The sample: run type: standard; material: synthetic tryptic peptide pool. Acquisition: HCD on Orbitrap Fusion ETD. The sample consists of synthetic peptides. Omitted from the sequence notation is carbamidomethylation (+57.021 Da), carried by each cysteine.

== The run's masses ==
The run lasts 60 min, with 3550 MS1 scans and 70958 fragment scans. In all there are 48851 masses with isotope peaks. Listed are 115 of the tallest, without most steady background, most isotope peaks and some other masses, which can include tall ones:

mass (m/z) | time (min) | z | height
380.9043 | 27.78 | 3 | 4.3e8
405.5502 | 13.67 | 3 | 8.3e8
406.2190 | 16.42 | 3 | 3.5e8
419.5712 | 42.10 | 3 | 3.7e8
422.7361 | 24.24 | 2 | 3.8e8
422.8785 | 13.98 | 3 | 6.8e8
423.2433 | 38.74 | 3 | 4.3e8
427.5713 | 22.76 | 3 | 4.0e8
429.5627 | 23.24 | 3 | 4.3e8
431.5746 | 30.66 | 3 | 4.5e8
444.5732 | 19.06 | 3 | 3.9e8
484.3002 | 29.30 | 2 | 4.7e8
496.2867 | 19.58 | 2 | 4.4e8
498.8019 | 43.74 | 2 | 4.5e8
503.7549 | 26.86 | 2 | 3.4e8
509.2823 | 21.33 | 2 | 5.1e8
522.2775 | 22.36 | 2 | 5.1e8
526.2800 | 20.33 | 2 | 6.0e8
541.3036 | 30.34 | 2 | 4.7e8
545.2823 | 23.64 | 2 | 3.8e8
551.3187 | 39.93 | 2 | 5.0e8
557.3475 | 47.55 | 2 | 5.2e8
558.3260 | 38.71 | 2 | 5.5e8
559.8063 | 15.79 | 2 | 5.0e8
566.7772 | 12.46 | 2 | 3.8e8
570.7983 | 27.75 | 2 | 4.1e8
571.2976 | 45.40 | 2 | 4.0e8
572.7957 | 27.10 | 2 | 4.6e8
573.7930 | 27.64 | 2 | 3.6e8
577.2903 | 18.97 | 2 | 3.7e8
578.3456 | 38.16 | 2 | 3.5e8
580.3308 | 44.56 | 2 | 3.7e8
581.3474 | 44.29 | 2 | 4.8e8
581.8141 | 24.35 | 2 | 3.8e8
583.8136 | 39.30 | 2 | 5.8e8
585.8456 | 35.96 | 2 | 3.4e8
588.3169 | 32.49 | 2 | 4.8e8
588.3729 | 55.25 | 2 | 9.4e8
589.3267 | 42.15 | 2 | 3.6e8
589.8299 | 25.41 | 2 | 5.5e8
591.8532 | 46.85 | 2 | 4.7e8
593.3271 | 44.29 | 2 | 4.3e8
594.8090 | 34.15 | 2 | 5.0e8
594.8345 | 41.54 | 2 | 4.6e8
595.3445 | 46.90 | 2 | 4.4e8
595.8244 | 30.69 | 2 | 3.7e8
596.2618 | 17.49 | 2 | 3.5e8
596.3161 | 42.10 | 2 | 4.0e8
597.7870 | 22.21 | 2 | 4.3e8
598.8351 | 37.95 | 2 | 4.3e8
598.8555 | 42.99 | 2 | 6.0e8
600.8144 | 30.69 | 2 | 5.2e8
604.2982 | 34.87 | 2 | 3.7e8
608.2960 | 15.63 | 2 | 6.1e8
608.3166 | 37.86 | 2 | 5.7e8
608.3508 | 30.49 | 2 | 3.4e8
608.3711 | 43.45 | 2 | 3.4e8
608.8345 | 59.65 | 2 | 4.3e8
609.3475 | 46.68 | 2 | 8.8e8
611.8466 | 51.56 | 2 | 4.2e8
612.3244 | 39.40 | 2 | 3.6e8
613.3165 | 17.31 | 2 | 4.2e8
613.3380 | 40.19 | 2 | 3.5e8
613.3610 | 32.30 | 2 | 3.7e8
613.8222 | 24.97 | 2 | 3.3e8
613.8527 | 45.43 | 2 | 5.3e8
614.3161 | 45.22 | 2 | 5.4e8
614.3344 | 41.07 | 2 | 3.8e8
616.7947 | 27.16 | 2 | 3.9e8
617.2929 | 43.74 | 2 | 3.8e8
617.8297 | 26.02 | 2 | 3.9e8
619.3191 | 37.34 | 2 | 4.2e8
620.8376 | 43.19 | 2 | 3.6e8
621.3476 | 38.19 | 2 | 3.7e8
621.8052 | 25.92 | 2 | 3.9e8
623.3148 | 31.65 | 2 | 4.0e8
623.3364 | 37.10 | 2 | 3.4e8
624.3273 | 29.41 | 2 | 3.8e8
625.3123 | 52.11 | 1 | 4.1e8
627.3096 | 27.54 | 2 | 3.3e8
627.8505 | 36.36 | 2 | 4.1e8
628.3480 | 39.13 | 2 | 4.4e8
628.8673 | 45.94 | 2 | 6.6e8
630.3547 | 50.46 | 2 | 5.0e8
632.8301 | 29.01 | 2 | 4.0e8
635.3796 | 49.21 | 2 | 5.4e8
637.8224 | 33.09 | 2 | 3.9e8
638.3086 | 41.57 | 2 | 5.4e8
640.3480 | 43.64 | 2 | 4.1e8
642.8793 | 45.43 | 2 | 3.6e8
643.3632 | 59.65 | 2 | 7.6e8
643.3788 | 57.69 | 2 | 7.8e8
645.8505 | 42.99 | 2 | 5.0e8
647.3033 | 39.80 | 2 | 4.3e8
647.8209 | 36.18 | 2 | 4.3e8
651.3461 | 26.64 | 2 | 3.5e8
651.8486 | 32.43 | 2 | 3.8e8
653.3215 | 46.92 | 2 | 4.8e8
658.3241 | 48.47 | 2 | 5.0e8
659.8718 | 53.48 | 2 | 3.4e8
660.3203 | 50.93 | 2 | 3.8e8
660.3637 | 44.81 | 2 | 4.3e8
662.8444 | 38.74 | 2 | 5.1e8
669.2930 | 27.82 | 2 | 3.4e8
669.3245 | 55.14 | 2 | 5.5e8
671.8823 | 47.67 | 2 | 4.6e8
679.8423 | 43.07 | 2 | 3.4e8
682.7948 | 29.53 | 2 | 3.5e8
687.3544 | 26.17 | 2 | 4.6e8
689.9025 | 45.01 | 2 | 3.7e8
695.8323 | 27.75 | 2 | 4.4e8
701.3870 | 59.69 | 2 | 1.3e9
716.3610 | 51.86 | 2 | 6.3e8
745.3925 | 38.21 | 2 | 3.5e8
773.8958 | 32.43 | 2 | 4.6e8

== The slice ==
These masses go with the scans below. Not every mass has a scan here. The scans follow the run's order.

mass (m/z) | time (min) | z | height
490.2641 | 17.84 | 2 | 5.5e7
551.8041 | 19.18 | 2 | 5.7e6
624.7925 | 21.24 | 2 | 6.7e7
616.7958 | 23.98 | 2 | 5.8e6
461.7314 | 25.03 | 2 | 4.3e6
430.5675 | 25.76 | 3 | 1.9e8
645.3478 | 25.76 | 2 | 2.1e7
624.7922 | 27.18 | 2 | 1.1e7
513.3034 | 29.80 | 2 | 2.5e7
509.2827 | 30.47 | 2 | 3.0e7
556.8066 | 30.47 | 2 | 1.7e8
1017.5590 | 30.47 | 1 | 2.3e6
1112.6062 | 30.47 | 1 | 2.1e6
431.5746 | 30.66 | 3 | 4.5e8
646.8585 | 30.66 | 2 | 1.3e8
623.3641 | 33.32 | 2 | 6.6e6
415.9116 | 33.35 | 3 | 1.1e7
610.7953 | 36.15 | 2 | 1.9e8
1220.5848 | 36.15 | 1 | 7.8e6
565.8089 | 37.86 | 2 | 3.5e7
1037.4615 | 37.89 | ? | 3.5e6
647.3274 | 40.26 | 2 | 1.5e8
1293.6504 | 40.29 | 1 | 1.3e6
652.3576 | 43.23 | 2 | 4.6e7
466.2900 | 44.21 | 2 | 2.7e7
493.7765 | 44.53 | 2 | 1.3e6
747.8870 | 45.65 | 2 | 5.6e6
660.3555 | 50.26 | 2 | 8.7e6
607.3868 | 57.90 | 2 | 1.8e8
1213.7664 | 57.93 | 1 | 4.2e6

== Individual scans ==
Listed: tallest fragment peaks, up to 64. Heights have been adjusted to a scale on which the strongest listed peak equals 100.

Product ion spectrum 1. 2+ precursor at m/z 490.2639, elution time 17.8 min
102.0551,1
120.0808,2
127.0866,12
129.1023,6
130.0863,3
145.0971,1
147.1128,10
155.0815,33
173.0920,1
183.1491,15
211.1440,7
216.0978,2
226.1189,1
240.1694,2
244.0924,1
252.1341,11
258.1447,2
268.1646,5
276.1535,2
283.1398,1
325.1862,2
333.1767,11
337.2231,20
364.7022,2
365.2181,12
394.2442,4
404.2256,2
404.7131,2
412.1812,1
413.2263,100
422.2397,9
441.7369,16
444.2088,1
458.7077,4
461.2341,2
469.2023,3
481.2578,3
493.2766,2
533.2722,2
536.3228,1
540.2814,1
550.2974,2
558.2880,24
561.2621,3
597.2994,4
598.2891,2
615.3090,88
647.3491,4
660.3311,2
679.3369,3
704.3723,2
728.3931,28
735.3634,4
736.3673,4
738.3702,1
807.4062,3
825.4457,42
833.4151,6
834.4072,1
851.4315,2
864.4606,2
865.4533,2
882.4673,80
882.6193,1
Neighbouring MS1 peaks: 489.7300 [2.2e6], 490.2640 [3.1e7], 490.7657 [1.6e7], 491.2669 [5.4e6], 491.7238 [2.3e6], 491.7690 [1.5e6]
Interpreted peaks:
147.1128 → y1+ +K
276.1535 → y2+ +E
333.1767 → y3+ +G
461.2341 → y4+ +Q
558.2880 → y5+ +P
615.3090 → y6+ +G
728.3931 → y7+ +L
364.7022 → y7++
825.4457 → y8+ +P
413.2263 → y8++
882.4673 → y9+ +G
441.7369 → y9++
155.0815 → b2+ +PG
252.1341 → b3+ +P
365.2181 → b4+ +L
422.2397 → b5+ +G
647.3491 → b7+ +PQ
704.3723 → b8+ +G
833.4151 → b9+ +E
129.1023 → y1-H2O+
130.0863 → y1-NH3+
258.1447 → y2-H2O+
444.2088 → y4-NH3+
540.2814 → y5-H2O+
597.2994 → y6-H2O+
404.7131 → y8-NH3++
864.4606 → y9-H2O+
404.2256 → b5-H2O+
127.0866 → a2+
337.2231 → a4+
394.2442 → a5+
481.2578 → precursor-H2O++
183.1491 → int PL-CO
211.1440 → int PL
226.1189 → int PQ
268.1646 → int GPL
283.1398 → int GPQ
325.1862 → int GPLG
412.1812 → int PQGE
493.2766 → int PLGPQ
550.2974 → int PLGPQG
102.0551 → immonium E
834.4072 → b9+ iso1
865.4533 → y9-H2O+ iso1
Peptide matches:
* PGPLGPQGEK, 0.99

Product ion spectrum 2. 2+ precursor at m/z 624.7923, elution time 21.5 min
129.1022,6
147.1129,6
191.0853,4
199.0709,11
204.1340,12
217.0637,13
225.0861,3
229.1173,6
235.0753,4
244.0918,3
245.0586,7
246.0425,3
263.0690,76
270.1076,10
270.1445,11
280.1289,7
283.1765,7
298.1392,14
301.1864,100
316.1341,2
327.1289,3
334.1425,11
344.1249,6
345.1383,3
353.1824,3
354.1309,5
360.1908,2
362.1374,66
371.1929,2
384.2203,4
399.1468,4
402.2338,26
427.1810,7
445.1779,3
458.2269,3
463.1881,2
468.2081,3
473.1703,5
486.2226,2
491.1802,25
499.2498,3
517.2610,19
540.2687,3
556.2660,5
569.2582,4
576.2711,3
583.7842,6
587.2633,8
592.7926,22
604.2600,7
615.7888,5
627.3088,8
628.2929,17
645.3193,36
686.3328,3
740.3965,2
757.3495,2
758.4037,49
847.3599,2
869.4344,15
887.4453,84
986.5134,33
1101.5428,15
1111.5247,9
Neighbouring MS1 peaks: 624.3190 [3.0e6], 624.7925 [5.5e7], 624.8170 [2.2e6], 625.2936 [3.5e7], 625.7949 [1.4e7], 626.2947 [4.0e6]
Interpreted peaks:
147.1129 → y1+ +K
204.1340 → y2+ +G
301.1864 → y3+ +P
402.2338 → y4+ +T
517.2610 → y5+ +D
645.3193 → y6+ +Q
758.4037 → y7+ +I
887.4453 → y8+ +E
986.5134 → y9+ +V
1101.5428 → y10+ +D
263.0690 → b2+ +M(+15.99)D
362.1374 → b3+ +V
491.1802 → b4+ +E
604.2600 → b5+ +I
129.1022 → y1-H2O+
283.1765 → y3-H2O+
384.2203 → y4-H2O+
499.2498 → y5-H2O+
627.3088 → y6-H2O+
628.2929 → y6-NH3+
740.3965 → y7-H2O+
371.1929 → y7-NH3++
869.4344 → y8-H2O+
199.0709 → b2-CH4SO+
245.0586 → b2-H2O+
298.1392 → b3-CH4SO+
344.1249 → b3-H2O+
427.1810 → b4-CH4SO+
473.1703 → b4-H2O+
540.2687 → b5-CH4SO+
235.0753 → a2+
334.1425 → a3+
463.1881 → a4+
576.2711 → a5+
592.7926 → precursor-CH4SO++
615.7888 → precursor-H2O++
229.1173 → int VE
244.0918 → int QD
327.1289 → int QDT-H2O
345.1383 → int QDT
458.2269 → int IQDT
486.2226 → int EIQD
Peptide matches:
* M(+15.99)DVEIQDTPGK, 0.99

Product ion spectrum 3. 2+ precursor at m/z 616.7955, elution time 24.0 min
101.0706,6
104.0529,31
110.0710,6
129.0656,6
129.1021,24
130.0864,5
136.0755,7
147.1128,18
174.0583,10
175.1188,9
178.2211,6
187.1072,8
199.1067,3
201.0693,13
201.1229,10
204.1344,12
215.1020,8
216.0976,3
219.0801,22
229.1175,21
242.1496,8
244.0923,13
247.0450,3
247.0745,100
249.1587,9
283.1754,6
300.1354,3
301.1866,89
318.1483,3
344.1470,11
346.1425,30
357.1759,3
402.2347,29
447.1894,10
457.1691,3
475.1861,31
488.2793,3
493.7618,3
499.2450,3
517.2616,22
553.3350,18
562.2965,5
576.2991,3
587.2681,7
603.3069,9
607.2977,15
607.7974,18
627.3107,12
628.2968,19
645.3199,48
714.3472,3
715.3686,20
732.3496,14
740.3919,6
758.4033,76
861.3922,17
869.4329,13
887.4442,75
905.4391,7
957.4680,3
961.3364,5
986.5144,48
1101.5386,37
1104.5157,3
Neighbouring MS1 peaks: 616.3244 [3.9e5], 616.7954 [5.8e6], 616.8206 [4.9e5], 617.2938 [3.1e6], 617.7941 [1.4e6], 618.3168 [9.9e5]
Relative to scan 2, this peptide measures about 15.99 Da lighter. Shared peaks include scan 2's y3+, y4+, y5+, y6+, y7+, y8+, y9+ and y10+. Shifted by that mass: that scan's b2+ to 247.0745, b3+ to 346.1425, b4+ to 475.1861.
Interpreted peaks:
147.1128 → y1+ +K
204.1344 → y2+ +G
301.1866 → y3+ +P
402.2347 → y4+ +T
517.2616 → y5+ +D
645.3199 → y6+ +Q
758.4033 → y7+ +I
887.4442 → y8+ +E
986.5144 → y9+ +V
493.7618 → y9++
1101.5386 → y10+ +D
247.0745 → b2+ +MD
346.1425 → b3+ +V
475.1861 → b4+ +E
129.1021 → y1-H2O+
130.0864 → y1-NH3+
187.1072 → y2-NH3+
283.1754 → y3-H2O+
627.3107 → y6-H2O+
628.2968 → y6-NH3+
740.3919 → y7-H2O+
869.4329 → y8-H2O+
219.0801 → a2+
318.1483 → a3+
447.1894 → a4+
199.1067 → int TP
201.1229 → int VE-CO
215.1020 → int DV
216.0976 → int QD-CO
229.1175 → int VE
242.1496 → int IQ
244.0923 → int QD
344.1470 → int DVE
357.1759 → int IQD
101.0706 → immonium Q
104.0529 → immonium M
Peptide matches:
* MDVEIQDTPGK, 0.99

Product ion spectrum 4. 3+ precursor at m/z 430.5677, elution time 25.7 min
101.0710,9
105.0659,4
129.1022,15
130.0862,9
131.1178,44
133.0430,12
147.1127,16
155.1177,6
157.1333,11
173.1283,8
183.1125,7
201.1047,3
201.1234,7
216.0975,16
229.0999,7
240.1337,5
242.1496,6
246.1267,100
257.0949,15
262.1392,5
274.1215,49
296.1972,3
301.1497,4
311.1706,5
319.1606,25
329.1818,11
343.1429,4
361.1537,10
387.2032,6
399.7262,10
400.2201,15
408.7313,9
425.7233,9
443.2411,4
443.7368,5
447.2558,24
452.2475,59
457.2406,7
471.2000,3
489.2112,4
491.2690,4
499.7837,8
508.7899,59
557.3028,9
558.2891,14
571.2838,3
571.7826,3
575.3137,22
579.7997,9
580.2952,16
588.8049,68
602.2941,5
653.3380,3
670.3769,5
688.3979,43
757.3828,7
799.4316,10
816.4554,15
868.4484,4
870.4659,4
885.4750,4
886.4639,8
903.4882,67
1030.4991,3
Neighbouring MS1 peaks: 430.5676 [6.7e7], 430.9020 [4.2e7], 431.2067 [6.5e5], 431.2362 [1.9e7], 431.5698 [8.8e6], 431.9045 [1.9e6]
Interpreted peaks:
147.1127 → y1+ +K
262.1392 → y2+ +D
319.1606 → y3+ +G
447.2558 → y4+ +K
575.3137 → y5+ +Q
688.3979 → y6+ +L
816.4554 → y7+ +Q
408.7313 → y7++
903.4882 → y8+ +S
452.2475 → y8++
508.7899 → y9++ +L
588.8049 → y10++ +C
274.1215 → b2+ +LC
387.2032 → b3+ +L
602.2941 → b5+ +SQ
129.1022 → y1-H2O+
130.0862 → y1-NH3+
301.1497 → y3-H2O+
557.3028 → y5-H2O+
558.2891 → y5-NH3+
799.4316 → y7-NH3+
399.7262 → y7-H2O++
400.2201 → y7-NH3++
885.4750 → y8-H2O+
886.4639 → y8-NH3+
443.2411 → y8-H2O++
443.7368 → y8-NH3++
499.7837 → y9-H2O++
579.7997 → y10-H2O++
580.2952 → y10-NH3++
246.1267 → a2+
173.1283 → int LS-CO
183.1125 → int LS-H2O
201.1234 → int LS
216.0975 → int SQ
242.1496 → int QL
311.1706 → int LSQ-H2O
329.1818 → int LSQ
343.1429 → int CLS-H2O
361.1537 → int CLS
457.2406 → int SQLQ
489.2112 → int CLSQ
101.0710 → immonium Q
133.0430 → immonium C(cam)
Peptide matches:
* LCLSQLQKGDK, 0.99

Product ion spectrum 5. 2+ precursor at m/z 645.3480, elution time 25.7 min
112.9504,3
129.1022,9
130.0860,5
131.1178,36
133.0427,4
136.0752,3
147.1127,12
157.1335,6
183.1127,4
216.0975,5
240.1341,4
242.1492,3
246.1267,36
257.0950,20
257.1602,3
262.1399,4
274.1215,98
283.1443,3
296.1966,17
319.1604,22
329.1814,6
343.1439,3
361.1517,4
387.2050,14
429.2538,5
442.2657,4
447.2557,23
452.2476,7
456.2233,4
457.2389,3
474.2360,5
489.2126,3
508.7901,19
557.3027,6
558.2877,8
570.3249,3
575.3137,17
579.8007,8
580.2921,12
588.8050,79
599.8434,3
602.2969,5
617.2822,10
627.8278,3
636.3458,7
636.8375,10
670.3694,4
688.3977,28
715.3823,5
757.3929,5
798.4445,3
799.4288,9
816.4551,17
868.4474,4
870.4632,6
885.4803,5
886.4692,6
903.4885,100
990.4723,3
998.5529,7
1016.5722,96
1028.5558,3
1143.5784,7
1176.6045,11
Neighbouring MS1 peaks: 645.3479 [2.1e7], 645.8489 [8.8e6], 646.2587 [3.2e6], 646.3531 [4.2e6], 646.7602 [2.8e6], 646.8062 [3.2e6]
Same neutral mass as scan 4, in a different charge state and at about the same time. The peaks in common include scan 4's y4+, y5+, y6+, y7+, y8+, y8++, y9++ and y10++.
Interpreted peaks:
147.1127 → y1+ +K
262.1399 → y2+ +D
319.1604 → y3+ +G
447.2557 → y4+ +K
575.3137 → y5+ +Q
688.3977 → y6+ +L
816.4551 → y7+ +Q
903.4885 → y8+ +S
452.2476 → y8++
1016.5722 → y9+ +L
508.7901 → y9++
1176.6045 → y10+ +C
588.8050 → y10++
274.1215 → b2+ +LC
387.2050 → b3+ +L
474.2360 → b4+ +S
602.2969 → b5+ +Q
715.3823 → b6+ +L
1028.5558 → b9+ +QKG
1143.5784 → b10+ +D
129.1022 → y1-H2O+
130.0860 → y1-NH3+
557.3027 → y5-H2O+
558.2877 → y5-NH3+
798.4445 → y7-H2O+
799.4288 → y7-NH3+
885.4803 → y8-H2O+
886.4692 → y8-NH3+
998.5529 → y9-H2O+
579.8007 → y10-H2O++
580.2921 → y10-NH3++
456.2233 → b4-H2O+
246.1267 → a2+
636.3458 → precursor-H2O++
636.8375 → precursor-NH3++
216.0975 → int SQ
242.1492 → int QL
257.1602 → int QK
329.1814 → int LSQ
343.1439 → int CLS-H2O
361.1517 → int CLS
442.2657 → int LSQL
457.2389 → int SQLQ
489.2126 → int CLSQ
133.0427 → immonium C(cam)
Peptide matches:
* LCLSQLQKGDK, 0.99

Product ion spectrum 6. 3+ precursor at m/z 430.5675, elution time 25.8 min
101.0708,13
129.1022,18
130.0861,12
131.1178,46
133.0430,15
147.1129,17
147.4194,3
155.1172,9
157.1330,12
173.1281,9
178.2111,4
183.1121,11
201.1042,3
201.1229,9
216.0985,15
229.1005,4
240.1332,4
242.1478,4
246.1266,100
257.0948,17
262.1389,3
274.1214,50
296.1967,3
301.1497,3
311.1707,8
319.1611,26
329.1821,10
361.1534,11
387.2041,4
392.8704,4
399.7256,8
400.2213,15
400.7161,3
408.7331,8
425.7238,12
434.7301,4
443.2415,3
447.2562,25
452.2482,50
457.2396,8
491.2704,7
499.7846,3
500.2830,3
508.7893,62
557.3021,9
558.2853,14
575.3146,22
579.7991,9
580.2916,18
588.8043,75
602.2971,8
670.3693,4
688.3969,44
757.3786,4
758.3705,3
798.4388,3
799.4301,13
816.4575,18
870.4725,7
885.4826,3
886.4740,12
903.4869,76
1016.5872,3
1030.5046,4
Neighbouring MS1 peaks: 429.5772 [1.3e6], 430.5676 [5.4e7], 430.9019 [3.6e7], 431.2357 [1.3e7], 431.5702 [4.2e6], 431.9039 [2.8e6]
The same precursor as scan 4 and at about the same time. Recurring here: that scan's y5+, y6+, y7+, y7++, y8+, y8++, y9++ and y10++.
Interpreted peaks:
147.1129 → y1+ +K
262.1389 → y2+ +D
319.1611 → y3+ +G
447.2562 → y4+ +K
575.3146 → y5+ +Q
688.3969 → y6+ +L
816.4575 → y7+ +Q
408.7331 → y7++
903.4869 → y8+ +S
452.2482 → y8++
508.7893 → y9++ +L
588.8043 → y10++ +C
392.8704 → y10+++
274.1214 → b2+ +LC
387.2041 → b3+ +L
602.2971 → b5+ +SQ
129.1022 → y1-H2O+
130.0861 → y1-NH3+
301.1497 → y3-H2O+
557.3021 → y5-H2O+
558.2853 → y5-NH3+
798.4388 → y7-H2O+
799.4301 → y7-NH3+
399.7256 → y7-H2O++
400.2213 → y7-NH3++
885.4826 → y8-H2O+
443.2415 → y8-H2O++
499.7846 → y9-H2O++
500.2830 → y9-NH3++
579.7991 → y10-H2O++
580.2916 → y10-NH3++
246.1266 → a2+
173.1281 → int LS-CO
183.1121 → int LS-H2O
201.1229 → int LS
216.0985 → int SQ
242.1478 → int QL
311.1707 → int LSQ-H2O
329.1821 → int LSQ
361.1534 → int CLS
457.2396 → int SQLQ
101.0708 → immonium Q
133.0430 → immonium C(cam)
400.7161 → y7-NH3++ iso1
Peptide matches:
* LCLSQLQKGDK, 0.99

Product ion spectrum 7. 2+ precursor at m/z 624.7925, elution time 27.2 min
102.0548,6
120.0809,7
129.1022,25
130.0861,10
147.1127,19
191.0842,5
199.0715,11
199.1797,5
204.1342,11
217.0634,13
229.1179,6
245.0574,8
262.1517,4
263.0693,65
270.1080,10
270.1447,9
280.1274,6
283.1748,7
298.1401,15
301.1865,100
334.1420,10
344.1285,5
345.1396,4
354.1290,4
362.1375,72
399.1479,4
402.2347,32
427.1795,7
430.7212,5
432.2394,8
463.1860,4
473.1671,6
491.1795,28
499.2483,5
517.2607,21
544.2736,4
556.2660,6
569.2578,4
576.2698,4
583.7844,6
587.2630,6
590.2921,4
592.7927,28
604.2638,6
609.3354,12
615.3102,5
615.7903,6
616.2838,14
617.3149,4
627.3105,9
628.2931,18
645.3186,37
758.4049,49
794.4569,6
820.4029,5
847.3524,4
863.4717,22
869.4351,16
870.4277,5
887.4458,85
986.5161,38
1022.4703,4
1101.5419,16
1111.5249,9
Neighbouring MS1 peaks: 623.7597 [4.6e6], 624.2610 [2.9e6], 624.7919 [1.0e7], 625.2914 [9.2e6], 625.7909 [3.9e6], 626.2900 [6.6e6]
The same precursor as scan 2, but 6 min later. Recurring here: that scan's y3+, y4+, y5+, y6+, y7+, y8+, y9+ and y10+.
Interpreted peaks:
147.1127 → y1+ +K
204.1342 → y2+ +G
301.1865 → y3+ +P
402.2347 → y4+ +T
517.2607 → y5+ +D
645.3186 → y6+ +Q
758.4049 → y7+ +I
887.4458 → y8+ +E
986.5161 → y9+ +V
1101.5419 → y10+ +D
263.0693 → b2+ +M(+15.99)D
362.1375 → b3+ +V
491.1795 → b4+ +E
604.2638 → b5+ +I
847.3524 → b7+ +QD
129.1022 → y1-H2O+
130.0861 → y1-NH3+
283.1748 → y3-H2O+
499.2483 → y5-H2O+
627.3105 → y6-H2O+
628.2931 → y6-NH3+
869.4351 → y8-H2O+
870.4277 → y8-NH3+
199.0715 → b2-CH4SO+
245.0574 → b2-H2O+
298.1401 → b3-CH4SO+
344.1285 → b3-H2O+
427.1795 → b4-CH4SO+
473.1671 → b4-H2O+
334.1420 → a3+
463.1860 → a4+
576.2698 → a5+
592.7927 → precursor-CH4SO++
615.7903 → precursor-H2O++
616.2838 → precursor-NH3++
229.1179 → int VE
345.1396 → int QDT
102.0548 → immonium E
Peptide matches:
* M(+15.99)DVEIQDTPGK, 0.99

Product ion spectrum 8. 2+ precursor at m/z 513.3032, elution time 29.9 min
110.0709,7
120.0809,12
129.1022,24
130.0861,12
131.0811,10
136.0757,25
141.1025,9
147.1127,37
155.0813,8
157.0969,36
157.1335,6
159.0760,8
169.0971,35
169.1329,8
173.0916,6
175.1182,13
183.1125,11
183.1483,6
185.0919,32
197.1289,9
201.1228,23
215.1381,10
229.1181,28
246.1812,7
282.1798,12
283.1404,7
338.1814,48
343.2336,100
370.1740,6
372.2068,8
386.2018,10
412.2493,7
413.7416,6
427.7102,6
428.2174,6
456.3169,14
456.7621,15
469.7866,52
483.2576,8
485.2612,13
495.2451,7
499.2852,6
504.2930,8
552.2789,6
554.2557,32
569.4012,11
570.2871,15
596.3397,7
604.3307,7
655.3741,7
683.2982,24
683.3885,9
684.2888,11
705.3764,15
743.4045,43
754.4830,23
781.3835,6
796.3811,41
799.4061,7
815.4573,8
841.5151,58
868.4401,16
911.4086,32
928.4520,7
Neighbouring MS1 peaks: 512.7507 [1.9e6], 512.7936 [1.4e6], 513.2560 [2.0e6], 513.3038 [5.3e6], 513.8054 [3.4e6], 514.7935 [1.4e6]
Interpreted peaks:
147.1127 → y1+ +K
246.1812 → y2+ +V
343.2336 → y3+ +P
456.3169 → y4+ +I
569.4012 → y5+ +L
754.4830 → y7+ +GQ
841.5151 → y8+ +S
469.7866 → y9++ +P
185.0919 → b2+ +SP
570.2871 → b6+
129.1022 → y1-H2O+
130.0861 → y1-NH3+
552.2789 → b6-H2O+
157.0969 → a2+
504.2930 → precursor-H2O++
370.1740 → int PSGQ
386.2018 → int SGQL
412.2493 → int GQLI
483.2576 → int PSGQL
596.3397 → int PSGQLI
Peptide matches:
* SPSGQLIPVK, 0.99

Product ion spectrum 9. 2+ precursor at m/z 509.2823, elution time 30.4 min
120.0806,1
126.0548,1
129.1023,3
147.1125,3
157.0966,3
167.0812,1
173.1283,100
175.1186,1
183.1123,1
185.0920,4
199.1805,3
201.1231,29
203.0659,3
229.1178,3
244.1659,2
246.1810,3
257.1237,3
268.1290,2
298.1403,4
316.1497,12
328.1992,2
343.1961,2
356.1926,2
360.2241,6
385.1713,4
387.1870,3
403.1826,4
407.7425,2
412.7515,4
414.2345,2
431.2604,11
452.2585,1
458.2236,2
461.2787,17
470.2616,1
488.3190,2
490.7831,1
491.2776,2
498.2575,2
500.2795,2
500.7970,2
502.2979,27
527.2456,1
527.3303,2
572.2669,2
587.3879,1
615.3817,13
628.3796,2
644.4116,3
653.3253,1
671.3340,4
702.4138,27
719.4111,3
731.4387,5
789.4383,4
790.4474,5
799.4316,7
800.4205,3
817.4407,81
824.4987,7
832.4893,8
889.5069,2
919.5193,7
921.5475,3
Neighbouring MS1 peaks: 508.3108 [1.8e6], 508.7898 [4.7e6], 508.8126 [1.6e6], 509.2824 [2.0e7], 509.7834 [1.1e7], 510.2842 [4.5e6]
Interpreted peaks:
147.1125 → y1+ +K
246.1810 → y2+ +V
360.2241 → y3+ +N
431.2604 → y4+ +A
502.2979 → y5+ +A
615.3817 → y6+ +L
702.4138 → y7+ +S
817.4407 → y8+ +D
201.1231 → b2+ +SL
316.1497 → b3+ +D
403.1826 → b4+ +S
129.1023 → y1-H2O+
343.1961 → y3-NH3+
414.2345 → y4-NH3+
799.4316 → y8-H2O+
800.4205 → y8-NH3+
183.1123 → b2-H2O+
298.1403 → b3-H2O+
385.1713 → b4-H2O+
498.2575 → b5-H2O+
173.1283 → a2+
500.2795 → precursor-H2O++
203.0659 → int DS
229.1178 → int LD
257.1237 → int AAN
356.1926 → int AANV
387.1870 → int DSLA
Peptide matches:
* SLDSLAANVK, 0.99

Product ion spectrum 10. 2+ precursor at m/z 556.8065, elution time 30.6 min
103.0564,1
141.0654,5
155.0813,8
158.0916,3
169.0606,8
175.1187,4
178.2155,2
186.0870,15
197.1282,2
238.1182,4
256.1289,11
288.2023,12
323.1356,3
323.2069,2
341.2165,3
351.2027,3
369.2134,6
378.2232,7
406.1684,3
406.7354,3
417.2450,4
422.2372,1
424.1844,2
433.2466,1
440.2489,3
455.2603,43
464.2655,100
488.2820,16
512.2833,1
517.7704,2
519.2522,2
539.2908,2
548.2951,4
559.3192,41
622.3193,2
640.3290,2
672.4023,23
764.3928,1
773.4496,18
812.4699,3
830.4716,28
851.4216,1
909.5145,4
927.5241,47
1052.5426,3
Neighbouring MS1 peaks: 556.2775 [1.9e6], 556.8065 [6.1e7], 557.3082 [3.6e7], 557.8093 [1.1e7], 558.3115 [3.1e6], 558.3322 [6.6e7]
Interpreted peaks:
175.1187 → y1+ +R
288.2023 → y2+ +I
417.2450 → y3+ +E
488.2820 → y4+ +A
559.3192 → y5+ +A
672.4023 → y6+ +L
773.4496 → y7+ +T
830.4716 → y8+ +G
927.5241 → y9+ +P
464.2655 → y9++
186.0870 → b2+ +AN
378.2232 → y7-H2O++
406.7354 → y8-H2O++
909.5145 → y9-H2O+
455.2603 → y9-H2O++
512.2833 → y10-H2O++
169.0606 → b2-NH3+
323.1356 → b4-NH3+
424.1844 → b5-NH3+
158.0916 → a2+
548.2951 → precursor-NH3++
155.0813 → int PG
238.1182 → int PGT-H2O
256.1289 → int PGT
369.2134 → int PGTL
440.2489 → int PGTLA
Peptide matches:
* ANPGTLAAEIR, 0.99

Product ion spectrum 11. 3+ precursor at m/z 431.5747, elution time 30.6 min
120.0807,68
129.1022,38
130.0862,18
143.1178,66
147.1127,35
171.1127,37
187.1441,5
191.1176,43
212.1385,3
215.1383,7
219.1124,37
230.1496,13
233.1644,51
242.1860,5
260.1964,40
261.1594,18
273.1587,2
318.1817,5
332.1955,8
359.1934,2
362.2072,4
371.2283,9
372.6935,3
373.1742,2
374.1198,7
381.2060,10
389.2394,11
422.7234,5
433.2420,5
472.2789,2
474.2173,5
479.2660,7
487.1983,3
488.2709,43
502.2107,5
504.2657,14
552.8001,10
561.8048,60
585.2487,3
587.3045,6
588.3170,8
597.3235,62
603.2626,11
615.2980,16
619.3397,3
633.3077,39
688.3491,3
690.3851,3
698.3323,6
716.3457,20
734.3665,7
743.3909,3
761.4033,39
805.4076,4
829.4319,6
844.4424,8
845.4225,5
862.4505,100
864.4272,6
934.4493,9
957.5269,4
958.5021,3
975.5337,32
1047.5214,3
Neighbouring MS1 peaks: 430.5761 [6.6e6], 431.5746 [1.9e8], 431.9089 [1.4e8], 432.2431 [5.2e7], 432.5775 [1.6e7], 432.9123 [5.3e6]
Interpreted peaks:
147.1127 → y1+ +K
260.1964 → y2+ +L
389.2394 → y3+ +E
504.2657 → y4+ +D
633.3077 → y5+ +E
761.4033 → y6+ +K
381.2060 → y6++
862.4505 → y7+ +T
975.5337 → y8+ +L
488.2709 → y8++
561.8048 → y9++ +F
597.3235 → y10++ +A
171.1127 → b2+ +VA
318.1817 → b3+ +F
129.1022 → y1-H2O+
130.0862 → y1-NH3+
242.1860 → y2-H2O+
371.2283 → y3-H2O+
615.2980 → y5-H2O+
743.3909 → y6-H2O+
372.6935 → y6-NH3++
844.4424 → y7-H2O+
845.4225 → y7-NH3+
422.7234 → y7-H2O++
957.5269 → y8-H2O+
958.5021 → y8-NH3+
479.2660 → y8-H2O++
552.8001 → y9-H2O++
588.3170 → y10-H2O++
143.1178 → a2+
187.1441 → int LT-CO
191.1176 → int AF-CO
212.1385 → int TK-H2O
215.1383 → int LT
219.1124 → int AF
230.1496 → int TK
233.1644 → int FL-CO
261.1594 → int FL
332.1955 → int AFL
359.1934 → int TKE
362.2072 → int FLT
373.1742 → int KED
374.1198 → int EDE
433.2420 → int AFLT
472.2789 → int LTKE
474.2173 → int TKED
487.1983 → int EDEL
502.2107 → int KEDE
120.0807 → immonium F
Peptide matches:
* VAFLTKEDELK, 0.99

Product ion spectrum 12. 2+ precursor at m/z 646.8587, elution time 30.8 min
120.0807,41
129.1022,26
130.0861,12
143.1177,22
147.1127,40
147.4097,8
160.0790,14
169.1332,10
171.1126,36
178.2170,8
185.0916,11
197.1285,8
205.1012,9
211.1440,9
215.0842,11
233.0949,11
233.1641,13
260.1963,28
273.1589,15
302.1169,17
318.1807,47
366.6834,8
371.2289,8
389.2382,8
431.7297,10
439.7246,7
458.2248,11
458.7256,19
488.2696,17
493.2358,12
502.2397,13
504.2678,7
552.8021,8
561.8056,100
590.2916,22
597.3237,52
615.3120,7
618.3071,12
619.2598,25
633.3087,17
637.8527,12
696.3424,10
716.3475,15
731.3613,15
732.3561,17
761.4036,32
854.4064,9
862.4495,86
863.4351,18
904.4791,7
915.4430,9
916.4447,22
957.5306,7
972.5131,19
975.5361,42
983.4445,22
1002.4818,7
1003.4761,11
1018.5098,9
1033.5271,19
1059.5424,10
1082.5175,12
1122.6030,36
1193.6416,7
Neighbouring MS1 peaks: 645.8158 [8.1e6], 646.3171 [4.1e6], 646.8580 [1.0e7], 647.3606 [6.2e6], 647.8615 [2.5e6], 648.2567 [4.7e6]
Same neutral mass as scan 11, at another charge and at about the same time. Shared peaks include that scan's y4+, y5+, y6+, y7+, y8+, y8++, y9++ and y10++.
Interpreted peaks:
147.1127 → y1+ +K
260.1963 → y2+ +L
389.2382 → y3+ +E
504.2678 → y4+ +D
633.3087 → y5+ +E
761.4036 → y6+ +K
862.4495 → y7+ +T
431.7297 → y7++
975.5361 → y8+ +L
488.2696 → y8++
1122.6030 → y9+ +F
561.8056 → y9++
1193.6416 → y10+ +A
597.3237 → y10++
171.1126 → b2+ +VA
318.1807 → b3+ +F
904.4791 → b8+
1033.5271 → b9+ +E
129.1022 → y1-H2O+
130.0861 → y1-NH3+
371.2289 → y3-H2O+
957.5306 → y8-H2O+
552.8021 → y9-H2O++
143.1177 → a2+
637.8527 → precursor-H2O++
120.0807 → immonium F
Peptide matches:
* VAFLTKEDELK, 0.99
Further peaks fit a co-eluting peptide: IPVESAPM(+15.99)FSAK, 2+, precursor 646.83. Ions: b2+ 211.1440, y6+ 696.3424, y8+ 854.4064, y9+ 983.4445, y10+ 1082.5175

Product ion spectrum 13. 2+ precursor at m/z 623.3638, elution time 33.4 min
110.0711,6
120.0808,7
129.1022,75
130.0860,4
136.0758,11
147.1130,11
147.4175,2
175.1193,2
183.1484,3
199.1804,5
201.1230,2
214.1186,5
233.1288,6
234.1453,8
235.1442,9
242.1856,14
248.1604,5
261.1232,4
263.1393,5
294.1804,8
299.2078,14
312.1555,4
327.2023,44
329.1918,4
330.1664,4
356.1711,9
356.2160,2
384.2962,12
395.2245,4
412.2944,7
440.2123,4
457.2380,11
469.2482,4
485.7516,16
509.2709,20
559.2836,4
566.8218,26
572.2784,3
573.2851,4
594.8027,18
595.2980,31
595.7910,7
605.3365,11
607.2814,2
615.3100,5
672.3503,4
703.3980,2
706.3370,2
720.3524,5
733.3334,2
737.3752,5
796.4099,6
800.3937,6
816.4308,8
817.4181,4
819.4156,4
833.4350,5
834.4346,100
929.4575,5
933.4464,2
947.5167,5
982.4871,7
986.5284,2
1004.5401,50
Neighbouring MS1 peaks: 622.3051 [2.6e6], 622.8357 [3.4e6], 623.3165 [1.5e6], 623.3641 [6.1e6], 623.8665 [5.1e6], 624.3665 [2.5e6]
Interpreted peaks:
147.1130 → y1+ +K
248.1604 → y2+ +T
395.2245 → y3+ +F
509.2709 → y4+ +N
737.3752 → y6+ +ID
834.4346 → y7+ +P
947.5167 → y8+ +L
1004.5401 → y9+ +G
566.8218 → y10++ +K
242.1856 → b2+ +IK
299.2078 → b3+ +G
412.2944 → b4+ +L
129.1022 → y1-H2O+
130.0860 → y1-NH3+
720.3524 → y6-NH3+
816.4308 → y7-H2O+
986.5284 → y9-H2O+
384.2962 → a4+
440.2123 → int PIDN
120.0808 → immonium F
Peptide matches:
* IKGLPIDNFTK, 0.99

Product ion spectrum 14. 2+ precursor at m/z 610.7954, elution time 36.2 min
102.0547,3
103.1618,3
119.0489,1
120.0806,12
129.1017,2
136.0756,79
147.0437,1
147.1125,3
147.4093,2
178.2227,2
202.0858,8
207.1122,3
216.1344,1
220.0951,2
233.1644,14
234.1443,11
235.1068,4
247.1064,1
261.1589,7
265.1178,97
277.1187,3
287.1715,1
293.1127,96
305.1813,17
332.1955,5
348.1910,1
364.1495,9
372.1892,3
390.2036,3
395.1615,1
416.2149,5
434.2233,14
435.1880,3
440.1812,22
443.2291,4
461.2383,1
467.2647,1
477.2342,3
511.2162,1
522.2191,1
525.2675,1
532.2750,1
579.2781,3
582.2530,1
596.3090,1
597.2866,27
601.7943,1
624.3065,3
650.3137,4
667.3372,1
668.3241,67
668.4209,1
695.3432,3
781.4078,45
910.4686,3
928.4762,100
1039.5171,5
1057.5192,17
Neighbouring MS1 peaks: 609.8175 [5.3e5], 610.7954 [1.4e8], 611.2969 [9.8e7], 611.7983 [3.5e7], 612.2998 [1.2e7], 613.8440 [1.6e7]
Interpreted peaks:
147.1125 → y1+ +K
234.1443 → y2+ +S
305.1813 → y3+ +A
434.2233 → y4+ +E
597.2866 → y5+ +Y
668.3241 → y6+ +A
781.4078 → y7+ +L
928.4762 → y8+ +F
1057.5192 → y9+ +E
293.1127 → b2+ +YE
440.1812 → b3+ +F
624.3065 → b5+ +LA
129.1017 → y1-H2O+
216.1344 → y2-H2O+
287.1715 → y3-H2O+
416.2149 → y4-H2O+
579.2781 → y5-H2O+
650.3137 → y6-H2O+
910.4686 → y8-H2O+
1039.5171 → y9-H2O+
265.1178 → a2+
596.3090 → a5+
601.7943 → precursor-H2O++
207.1122 → int AY-CO
233.1644 → int FL-CO
235.1068 → int AY
261.1589 → int FL
277.1187 → int EF
332.1955 → int FLA
348.1910 → int LAY
364.1495 → int AYE
372.1892 → int EFL-H2O
390.2036 → int EFL
435.1880 → int AYEA
461.2383 → int EFLA
477.2342 → int LAYE
102.0547 → immonium E
120.0806 → immonium F
136.0756 → immonium Y
Peptide matches:
* YEFLAYEASK, 0.99

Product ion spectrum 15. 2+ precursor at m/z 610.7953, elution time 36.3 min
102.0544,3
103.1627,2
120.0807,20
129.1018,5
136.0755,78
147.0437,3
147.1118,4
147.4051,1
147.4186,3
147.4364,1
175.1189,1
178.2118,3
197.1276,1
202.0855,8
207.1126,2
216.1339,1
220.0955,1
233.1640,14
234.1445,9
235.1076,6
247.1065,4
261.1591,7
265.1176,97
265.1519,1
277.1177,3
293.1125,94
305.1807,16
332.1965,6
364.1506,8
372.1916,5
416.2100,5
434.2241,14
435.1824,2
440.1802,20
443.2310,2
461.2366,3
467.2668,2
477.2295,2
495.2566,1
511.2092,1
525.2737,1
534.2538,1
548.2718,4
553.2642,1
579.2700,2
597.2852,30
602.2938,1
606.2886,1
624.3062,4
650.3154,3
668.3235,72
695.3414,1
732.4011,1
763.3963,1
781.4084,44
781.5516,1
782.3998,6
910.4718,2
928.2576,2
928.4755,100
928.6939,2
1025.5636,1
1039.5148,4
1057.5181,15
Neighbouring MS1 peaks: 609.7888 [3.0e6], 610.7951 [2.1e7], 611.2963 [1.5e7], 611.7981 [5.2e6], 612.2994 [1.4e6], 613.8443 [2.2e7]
The same precursor as scan 14 and at about the same time. The peaks in common include scan 14's y2+, y3+, y4+, y5+, y6+, y7+, y8+ and y9+.
Interpreted peaks:
147.1118 → y1+ +K
234.1445 → y2+ +S
305.1807 → y3+ +A
434.2241 → y4+ +E
597.2852 → y5+ +Y
668.3235 → y6+ +A
781.4084 → y7+ +L
928.4755 → y8+ +F
1057.5181 → y9+ +E
293.1125 → b2+ +YE
440.1802 → b3+ +F
553.2642 → b4+ +L
624.3062 → b5+ +A
129.1018 → y1-H2O+
216.1339 → y2-H2O+
416.2100 → y4-H2O+
579.2700 → y5-H2O+
650.3154 → y6-H2O+
763.3963 → y7-H2O+
910.4718 → y8-H2O+
1039.5148 → y9-H2O+
606.2886 → b5-H2O+
265.1176 → a2+
525.2737 → a4+
207.1126 → int AY-CO
233.1640 → int FL-CO
235.1076 → int AY
261.1591 → int FL
277.1177 → int EF
332.1965 → int FLA
364.1506 → int AYE
435.1824 → int AYEA
461.2366 → int EFLA
477.2295 → int LAYE
495.2566 → int FLAY
102.0544 → immonium E
120.0807 → immonium F
136.0755 → immonium Y
782.3998 → y7+ iso1
Peptide matches:
* YEFLAYEASK, 0.99

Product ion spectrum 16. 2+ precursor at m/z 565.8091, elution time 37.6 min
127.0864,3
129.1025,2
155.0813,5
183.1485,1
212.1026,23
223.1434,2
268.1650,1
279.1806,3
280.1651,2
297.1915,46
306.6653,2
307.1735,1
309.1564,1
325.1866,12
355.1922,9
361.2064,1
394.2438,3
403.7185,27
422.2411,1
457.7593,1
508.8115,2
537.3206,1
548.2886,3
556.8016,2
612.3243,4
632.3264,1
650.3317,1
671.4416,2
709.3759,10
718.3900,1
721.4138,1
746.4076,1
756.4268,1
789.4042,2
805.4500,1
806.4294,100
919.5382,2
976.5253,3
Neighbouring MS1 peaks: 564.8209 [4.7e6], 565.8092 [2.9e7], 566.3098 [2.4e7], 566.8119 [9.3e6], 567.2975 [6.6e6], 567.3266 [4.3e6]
Interpreted peaks:
612.3243 → y5+
306.6653 → y5++
709.3759 → y6+ +P
355.1922 → y6++
806.4294 → y7+ +P
403.7185 → y7++
155.0813 → b2+ +GP
212.1026 → b3+ +G
325.1866 → b4+ +L
422.2411 → b5+ +P
789.4042 → y7-NH3+
307.1735 → b4-H2O+
127.0864 → a2+
297.1915 → a4+
394.2438 → a5+
556.8016 → precursor-H2O++
268.1650 → int PGL
632.3264 → int PPPWGP
Peptide matches:
* GPGLPPPWGPR, 0.99

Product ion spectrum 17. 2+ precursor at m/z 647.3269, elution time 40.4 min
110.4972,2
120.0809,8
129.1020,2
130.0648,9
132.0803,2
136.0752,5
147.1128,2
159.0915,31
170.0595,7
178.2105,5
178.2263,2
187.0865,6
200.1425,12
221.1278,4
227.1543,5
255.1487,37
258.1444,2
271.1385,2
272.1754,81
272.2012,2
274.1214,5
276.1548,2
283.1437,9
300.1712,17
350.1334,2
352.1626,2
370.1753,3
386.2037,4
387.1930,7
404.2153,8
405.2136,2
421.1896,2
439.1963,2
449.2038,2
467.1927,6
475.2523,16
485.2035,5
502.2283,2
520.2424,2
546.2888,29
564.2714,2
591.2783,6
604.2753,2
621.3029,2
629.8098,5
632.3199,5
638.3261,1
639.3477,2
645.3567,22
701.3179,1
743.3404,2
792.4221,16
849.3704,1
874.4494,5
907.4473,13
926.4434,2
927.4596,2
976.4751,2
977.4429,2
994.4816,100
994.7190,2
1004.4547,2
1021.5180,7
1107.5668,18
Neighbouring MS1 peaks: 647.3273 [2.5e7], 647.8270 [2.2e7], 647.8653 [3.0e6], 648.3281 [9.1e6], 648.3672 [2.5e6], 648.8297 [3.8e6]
Interpreted peaks:
147.1128 → y1+ +K
276.1548 → y2+ +E
404.2153 → y3+ +Q
475.2523 → y4+ +A
546.2888 → y5+ +A
645.3567 → y6+ +V
792.4221 → y7+ +F
907.4473 → y8+ +D
994.4816 → y9+ +S
1107.5668 → y10+ +L
300.1712 → b2+ +WL
502.2283 → b4+ +SD
129.1020 → y1-H2O+
258.1444 → y2-H2O+
386.2037 → y3-H2O+
976.4751 → y9-H2O+
977.4429 → y9-NH3+
272.1754 → a2+
638.3261 → precursor-H2O++
271.1385 → int AAQ
350.1334 → int SDF
449.2038 → int SDFV
120.0809 → immonium F
159.0915 → immonium W
405.2136 → y3+ iso1
Peptide matches:
* WLSDFVAAQEK, 0.99
Further peaks fit a co-eluting peptide: LCFLEPTSEAK, 2+, precursor 647.82. Ions: b2+ 274.1214, b3+ 421.1896, y6+ 632.3199, y8+ 874.4494, y9+ 1021.5180

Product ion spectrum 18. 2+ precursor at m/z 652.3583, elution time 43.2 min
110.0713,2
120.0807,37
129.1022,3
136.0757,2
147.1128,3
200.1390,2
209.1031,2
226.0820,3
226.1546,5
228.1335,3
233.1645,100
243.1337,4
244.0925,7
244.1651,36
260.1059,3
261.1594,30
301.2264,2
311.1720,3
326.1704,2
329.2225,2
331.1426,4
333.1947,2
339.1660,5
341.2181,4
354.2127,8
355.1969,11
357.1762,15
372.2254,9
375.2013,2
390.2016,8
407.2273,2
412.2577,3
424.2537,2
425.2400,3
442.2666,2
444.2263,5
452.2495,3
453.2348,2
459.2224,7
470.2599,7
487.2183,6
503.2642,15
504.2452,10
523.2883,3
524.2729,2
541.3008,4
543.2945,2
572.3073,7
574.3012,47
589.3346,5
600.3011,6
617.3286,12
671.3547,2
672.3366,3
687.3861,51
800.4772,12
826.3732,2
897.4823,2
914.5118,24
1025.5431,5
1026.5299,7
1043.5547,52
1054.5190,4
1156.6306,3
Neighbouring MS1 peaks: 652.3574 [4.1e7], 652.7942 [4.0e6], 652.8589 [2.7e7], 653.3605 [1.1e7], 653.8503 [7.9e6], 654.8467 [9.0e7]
Interpreted peaks:
147.1128 → y1+ +K
244.1651 → y2+ +P
372.2254 → y3+ +Q
503.2642 → y4+ +M
574.3012 → y5+ +A
687.3861 → y6+ +I
914.5118 → y8+ +NL
1043.5547 → y9+ +E
1156.6306 → y10+ +I
261.1594 → b2+ +FI
390.2016 → b3+ +E
504.2452 → b4+ +N
617.3286 → b5+ +L
129.1022 → y1-H2O+
226.1546 → y2-H2O+
354.2127 → y3-H2O+
355.1969 → y3-NH3+
897.4823 → y8-NH3+
1025.5431 → y9-H2O+
1026.5299 → y9-NH3+
487.2183 → b4-NH3+
600.3011 → b5-NH3+
233.1645 → a2+
589.3346 → a5+
200.1390 → int NL-CO
226.0820 → int EN-H2O
228.1335 → int NL
243.1337 → int IE
244.0925 → int EN
260.1059 → int MQ
331.1426 → int AMQ
339.1660 → int IEN-H2O
341.2181 → int NLI
357.1762 → int IEN
412.2577 → int NLIA
444.2263 → int IAMQ
470.2599 → int IENL
120.0807 → immonium F
Peptide matches:
* FIENLIAMQPK, 0.99

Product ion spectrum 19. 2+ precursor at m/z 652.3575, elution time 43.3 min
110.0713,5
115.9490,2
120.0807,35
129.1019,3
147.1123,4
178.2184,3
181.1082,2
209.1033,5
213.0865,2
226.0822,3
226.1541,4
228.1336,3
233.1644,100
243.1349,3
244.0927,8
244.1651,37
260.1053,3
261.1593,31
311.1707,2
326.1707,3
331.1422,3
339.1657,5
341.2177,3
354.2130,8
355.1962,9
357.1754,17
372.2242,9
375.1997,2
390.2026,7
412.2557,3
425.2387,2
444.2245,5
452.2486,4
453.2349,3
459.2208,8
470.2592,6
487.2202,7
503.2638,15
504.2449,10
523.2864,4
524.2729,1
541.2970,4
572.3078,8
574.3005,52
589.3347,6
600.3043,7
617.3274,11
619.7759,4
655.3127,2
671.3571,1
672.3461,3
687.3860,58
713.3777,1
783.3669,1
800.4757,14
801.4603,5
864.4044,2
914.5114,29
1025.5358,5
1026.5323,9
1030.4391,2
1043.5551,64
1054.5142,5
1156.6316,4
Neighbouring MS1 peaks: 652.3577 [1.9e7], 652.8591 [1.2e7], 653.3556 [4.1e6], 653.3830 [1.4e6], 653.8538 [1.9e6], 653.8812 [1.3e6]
The same precursor as scan 18 and at about the same time. Recurring here: scan 18's y2+, y3+, y4+, y5+, y6+, y8+, y9+ and y10+.
Interpreted peaks:
147.1123 → y1+ +K
244.1651 → y2+ +P
372.2242 → y3+ +Q
503.2638 → y4+ +M
574.3005 → y5+ +A
687.3860 → y6+ +I
800.4757 → y7+ +L
914.5114 → y8+ +N
1043.5551 → y9+ +E
1156.6316 → y10+ +I
261.1593 → b2+ +FI
390.2026 → b3+ +E
504.2449 → b4+ +N
617.3274 → b5+ +L
129.1019 → y1-H2O+
226.1541 → y2-H2O+
354.2130 → y3-H2O+
355.1962 → y3-NH3+
1025.5358 → y9-H2O+
1026.5323 → y9-NH3+
487.2202 → b4-NH3+
600.3043 → b5-NH3+
233.1644 → a2+
589.3347 → a5+
226.0822 → int EN-H2O
228.1336 → int NL
243.1349 → int IE
244.0927 → int EN
260.1053 → int MQ
331.1422 → int AMQ
339.1657 → int IEN-H2O
341.2177 → int NLI
357.1754 → int IEN
412.2557 → int NLIA
444.2245 → int IAMQ
470.2592 → int IENL
120.0807 → immonium F
Peptide matches:
* FIENLIAMQPK, 0.99

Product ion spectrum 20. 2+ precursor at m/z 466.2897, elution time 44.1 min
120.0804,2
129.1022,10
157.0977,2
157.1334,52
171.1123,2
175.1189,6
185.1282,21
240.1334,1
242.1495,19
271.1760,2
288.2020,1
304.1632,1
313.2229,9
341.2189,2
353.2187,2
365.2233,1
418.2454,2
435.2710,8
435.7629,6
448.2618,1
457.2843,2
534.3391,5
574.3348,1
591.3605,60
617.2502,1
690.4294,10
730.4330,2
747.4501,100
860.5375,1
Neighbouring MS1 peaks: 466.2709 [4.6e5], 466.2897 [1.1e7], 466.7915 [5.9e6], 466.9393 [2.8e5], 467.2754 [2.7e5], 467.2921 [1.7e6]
Interpreted peaks:
175.1189 → y1+ +R
288.2020 → y2+ +L
435.2710 → y3+ +F
534.3391 → y4+ +V
591.3605 → y5+ +G
690.4294 → y6+ +V
747.4501 → y7+ +G
860.5375 → y8+ +L
185.1282 → b2+ +AL
242.1495 → b3+ +G
341.2189 → b4+ +V
271.1760 → y2-NH3+
418.2454 → y3-NH3+
574.3348 → y5-NH3+
157.1334 → a2+
313.2229 → a4+
457.2843 → precursor-H2O++
129.1022 → int GV-CO
157.0977 → int GV
171.1123 → int LG
304.1632 → int GVF
120.0804 → immonium F
Peptide matches:
* ALGVGVFLR, 0.99

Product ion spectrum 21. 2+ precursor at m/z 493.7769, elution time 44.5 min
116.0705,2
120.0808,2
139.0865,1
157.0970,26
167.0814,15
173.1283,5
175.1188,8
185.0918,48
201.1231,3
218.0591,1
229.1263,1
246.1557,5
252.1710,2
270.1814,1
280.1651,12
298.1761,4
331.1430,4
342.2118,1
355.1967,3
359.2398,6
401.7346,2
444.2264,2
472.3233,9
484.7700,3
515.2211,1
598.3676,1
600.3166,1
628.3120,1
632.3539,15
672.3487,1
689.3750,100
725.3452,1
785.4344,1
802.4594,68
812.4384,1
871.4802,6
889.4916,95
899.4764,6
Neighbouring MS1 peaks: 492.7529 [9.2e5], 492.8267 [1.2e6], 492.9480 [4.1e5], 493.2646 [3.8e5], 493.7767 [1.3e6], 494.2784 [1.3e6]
Interpreted peaks:
175.1188 → y1+ +R
246.1557 → y2+ +A
359.2398 → y3+ +L
472.3233 → y4+ +L
632.3539 → y5+ +C
689.3750 → y6+ +G
802.4594 → y7+ +I
401.7346 → y7++
889.4916 → y8+ +S
185.0918 → b2+ +PS
298.1761 → b3+ +I
355.1967 → b4+ +G
628.3120 → b6+ +CL
812.4384 → b8+ +LA
229.1263 → y2-NH3+
342.2118 → y3-NH3+
672.3487 → y6-NH3+
785.4344 → y7-NH3+
871.4802 → y8-H2O+
167.0814 → b2-H2O+
280.1651 → b3-H2O+
157.0970 → a2+
270.1814 → a3+
600.3166 → a6+
484.7700 → precursor-H2O++
173.1283 → int SI-CO
201.1231 → int SI
218.0591 → int GC
331.1430 → int IGC
444.2264 → int IGCL
Peptide matches:
* PSIGCLLAR, 0.99

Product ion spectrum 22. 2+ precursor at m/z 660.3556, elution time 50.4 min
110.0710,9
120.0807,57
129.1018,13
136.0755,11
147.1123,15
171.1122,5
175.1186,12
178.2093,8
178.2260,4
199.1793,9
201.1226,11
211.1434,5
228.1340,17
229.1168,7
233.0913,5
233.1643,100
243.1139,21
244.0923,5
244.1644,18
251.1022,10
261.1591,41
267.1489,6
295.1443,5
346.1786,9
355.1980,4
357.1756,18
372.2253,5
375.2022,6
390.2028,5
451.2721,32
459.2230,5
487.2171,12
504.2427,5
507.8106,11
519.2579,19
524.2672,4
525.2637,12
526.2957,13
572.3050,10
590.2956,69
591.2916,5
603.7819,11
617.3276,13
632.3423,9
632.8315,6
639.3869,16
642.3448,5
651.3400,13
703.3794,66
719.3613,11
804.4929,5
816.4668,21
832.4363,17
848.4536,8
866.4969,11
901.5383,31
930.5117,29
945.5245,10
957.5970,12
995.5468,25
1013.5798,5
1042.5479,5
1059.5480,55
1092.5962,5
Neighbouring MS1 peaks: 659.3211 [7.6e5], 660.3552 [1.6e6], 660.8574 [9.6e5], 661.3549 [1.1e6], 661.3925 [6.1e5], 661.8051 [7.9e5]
Against scan 18, this peptide measures about 15.99 Da heavier. Shared peaks include that scan's b2+, b3+, b4+, b5+, y1+, y2+ and y3+. Moved by the same mass: that scan's y4+ to 519.2579, y5+ to 590.2956, y6+ to 703.3794, y8+ to 930.5117, y9+ to 1059.5480.
Interpreted peaks:
147.1123 → y1+ +K
244.1644 → y2+ +P
372.2253 → y3+ +Q
519.2579 → y4+ +M(+15.99)
590.2956 → y5+ +A
703.3794 → y6+ +I
816.4668 → y7+ +L
930.5117 → y8+ +N
1059.5480 → y9+ +E
261.1591 → b2+ +FI
390.2028 → b3+ +E
504.2427 → b4+ +N
617.3276 → b5+ +L
129.1018 → y1-H2O+
355.1980 → y3-NH3+
526.2957 → y5-CH4SO+
639.3869 → y6-CH4SO+
866.4969 → y8-CH4SO+
995.5468 → y9-CH4SO+
487.2171 → b4-NH3+
233.1643 → a2+
228.1340 → int NL
244.0923 → int EN
357.1756 → int IEN
120.0807 → immonium F
591.2916 → y5+ iso1
Peptide matches:
* FIENLIAM(+15.99)QPK, 0.99

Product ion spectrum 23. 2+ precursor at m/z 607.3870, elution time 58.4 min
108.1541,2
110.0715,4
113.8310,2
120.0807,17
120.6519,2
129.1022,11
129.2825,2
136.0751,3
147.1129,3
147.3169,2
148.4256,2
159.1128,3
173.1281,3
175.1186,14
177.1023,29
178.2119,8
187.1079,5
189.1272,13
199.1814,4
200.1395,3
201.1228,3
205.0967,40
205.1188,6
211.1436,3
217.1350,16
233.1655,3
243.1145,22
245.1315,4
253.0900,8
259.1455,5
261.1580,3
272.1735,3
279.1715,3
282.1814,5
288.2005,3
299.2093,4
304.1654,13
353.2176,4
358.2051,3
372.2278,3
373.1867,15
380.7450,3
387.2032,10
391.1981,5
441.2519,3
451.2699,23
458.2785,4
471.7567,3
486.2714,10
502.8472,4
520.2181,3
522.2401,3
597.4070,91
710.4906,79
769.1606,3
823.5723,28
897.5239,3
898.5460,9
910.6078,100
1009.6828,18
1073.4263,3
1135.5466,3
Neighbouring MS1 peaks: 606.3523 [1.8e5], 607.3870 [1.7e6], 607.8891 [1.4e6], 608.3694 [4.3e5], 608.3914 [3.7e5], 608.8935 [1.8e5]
Interpreted peaks:
175.1186 → y1+ +R
288.2005 → y2+ +L
597.4070 → y5+ +PVI
299.2093 → y5++
710.4906 → y6+ +L
823.5723 → y7+ +I
910.6078 → y8+ +S
1009.6828 → y9+ +V
205.0967 → b2+ +GF
304.1654 → b3+ +V
391.1981 → b4+ +S
373.1867 → b4-H2O+
486.2714 → b5-H2O+
177.1023 → a2+
159.1128 → int VS-CO
173.1281 → int SI-CO
187.1079 → int VS
201.1228 → int SI
211.1436 → int LP
120.0807 → immonium F
Peptide matches:
* GFVSILPVILR, 0.99

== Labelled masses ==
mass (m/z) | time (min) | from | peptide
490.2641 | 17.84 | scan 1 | PGPLGPQGEK
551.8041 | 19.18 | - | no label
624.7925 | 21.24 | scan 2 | M(+15.99)DVEIQDTPGK
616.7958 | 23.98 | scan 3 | MDVEIQDTPGK
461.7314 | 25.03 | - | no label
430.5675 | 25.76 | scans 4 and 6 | LCLSQLQKGDK
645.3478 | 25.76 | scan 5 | LCLSQLQKGDK
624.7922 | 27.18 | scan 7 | M(+15.99)DVEIQDTPGK
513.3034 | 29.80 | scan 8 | SPSGQLIPVK
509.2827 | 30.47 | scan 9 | SLDSLAANVK
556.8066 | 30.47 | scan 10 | ANPGTLAAEIR
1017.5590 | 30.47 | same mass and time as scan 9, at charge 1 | SLDSLAANVK
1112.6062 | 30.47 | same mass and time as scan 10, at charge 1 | ANPGTLAAEIR
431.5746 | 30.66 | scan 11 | VAFLTKEDELK
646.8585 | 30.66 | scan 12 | VAFLTKEDELK
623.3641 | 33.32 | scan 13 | IKGLPIDNFTK
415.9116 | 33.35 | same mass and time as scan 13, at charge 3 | IKGLPIDNFTK
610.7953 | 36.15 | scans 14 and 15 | YEFLAYEASK
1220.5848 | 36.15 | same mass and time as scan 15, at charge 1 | YEFLAYEASK
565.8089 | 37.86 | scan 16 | GPGLPPPWGPR
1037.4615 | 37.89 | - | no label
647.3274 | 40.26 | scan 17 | WLSDFVAAQEK
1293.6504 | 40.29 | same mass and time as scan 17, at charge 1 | WLSDFVAAQEK
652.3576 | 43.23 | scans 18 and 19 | FIENLIAMQPK
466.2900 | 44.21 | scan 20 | ALGVGVFLR
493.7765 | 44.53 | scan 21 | PSIGCLLAR
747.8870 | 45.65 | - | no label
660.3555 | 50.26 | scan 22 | FIENLIAM(+15.99)QPK
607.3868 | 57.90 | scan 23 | GFVSILPVILR
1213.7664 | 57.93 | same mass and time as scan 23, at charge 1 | GFVSILPVILR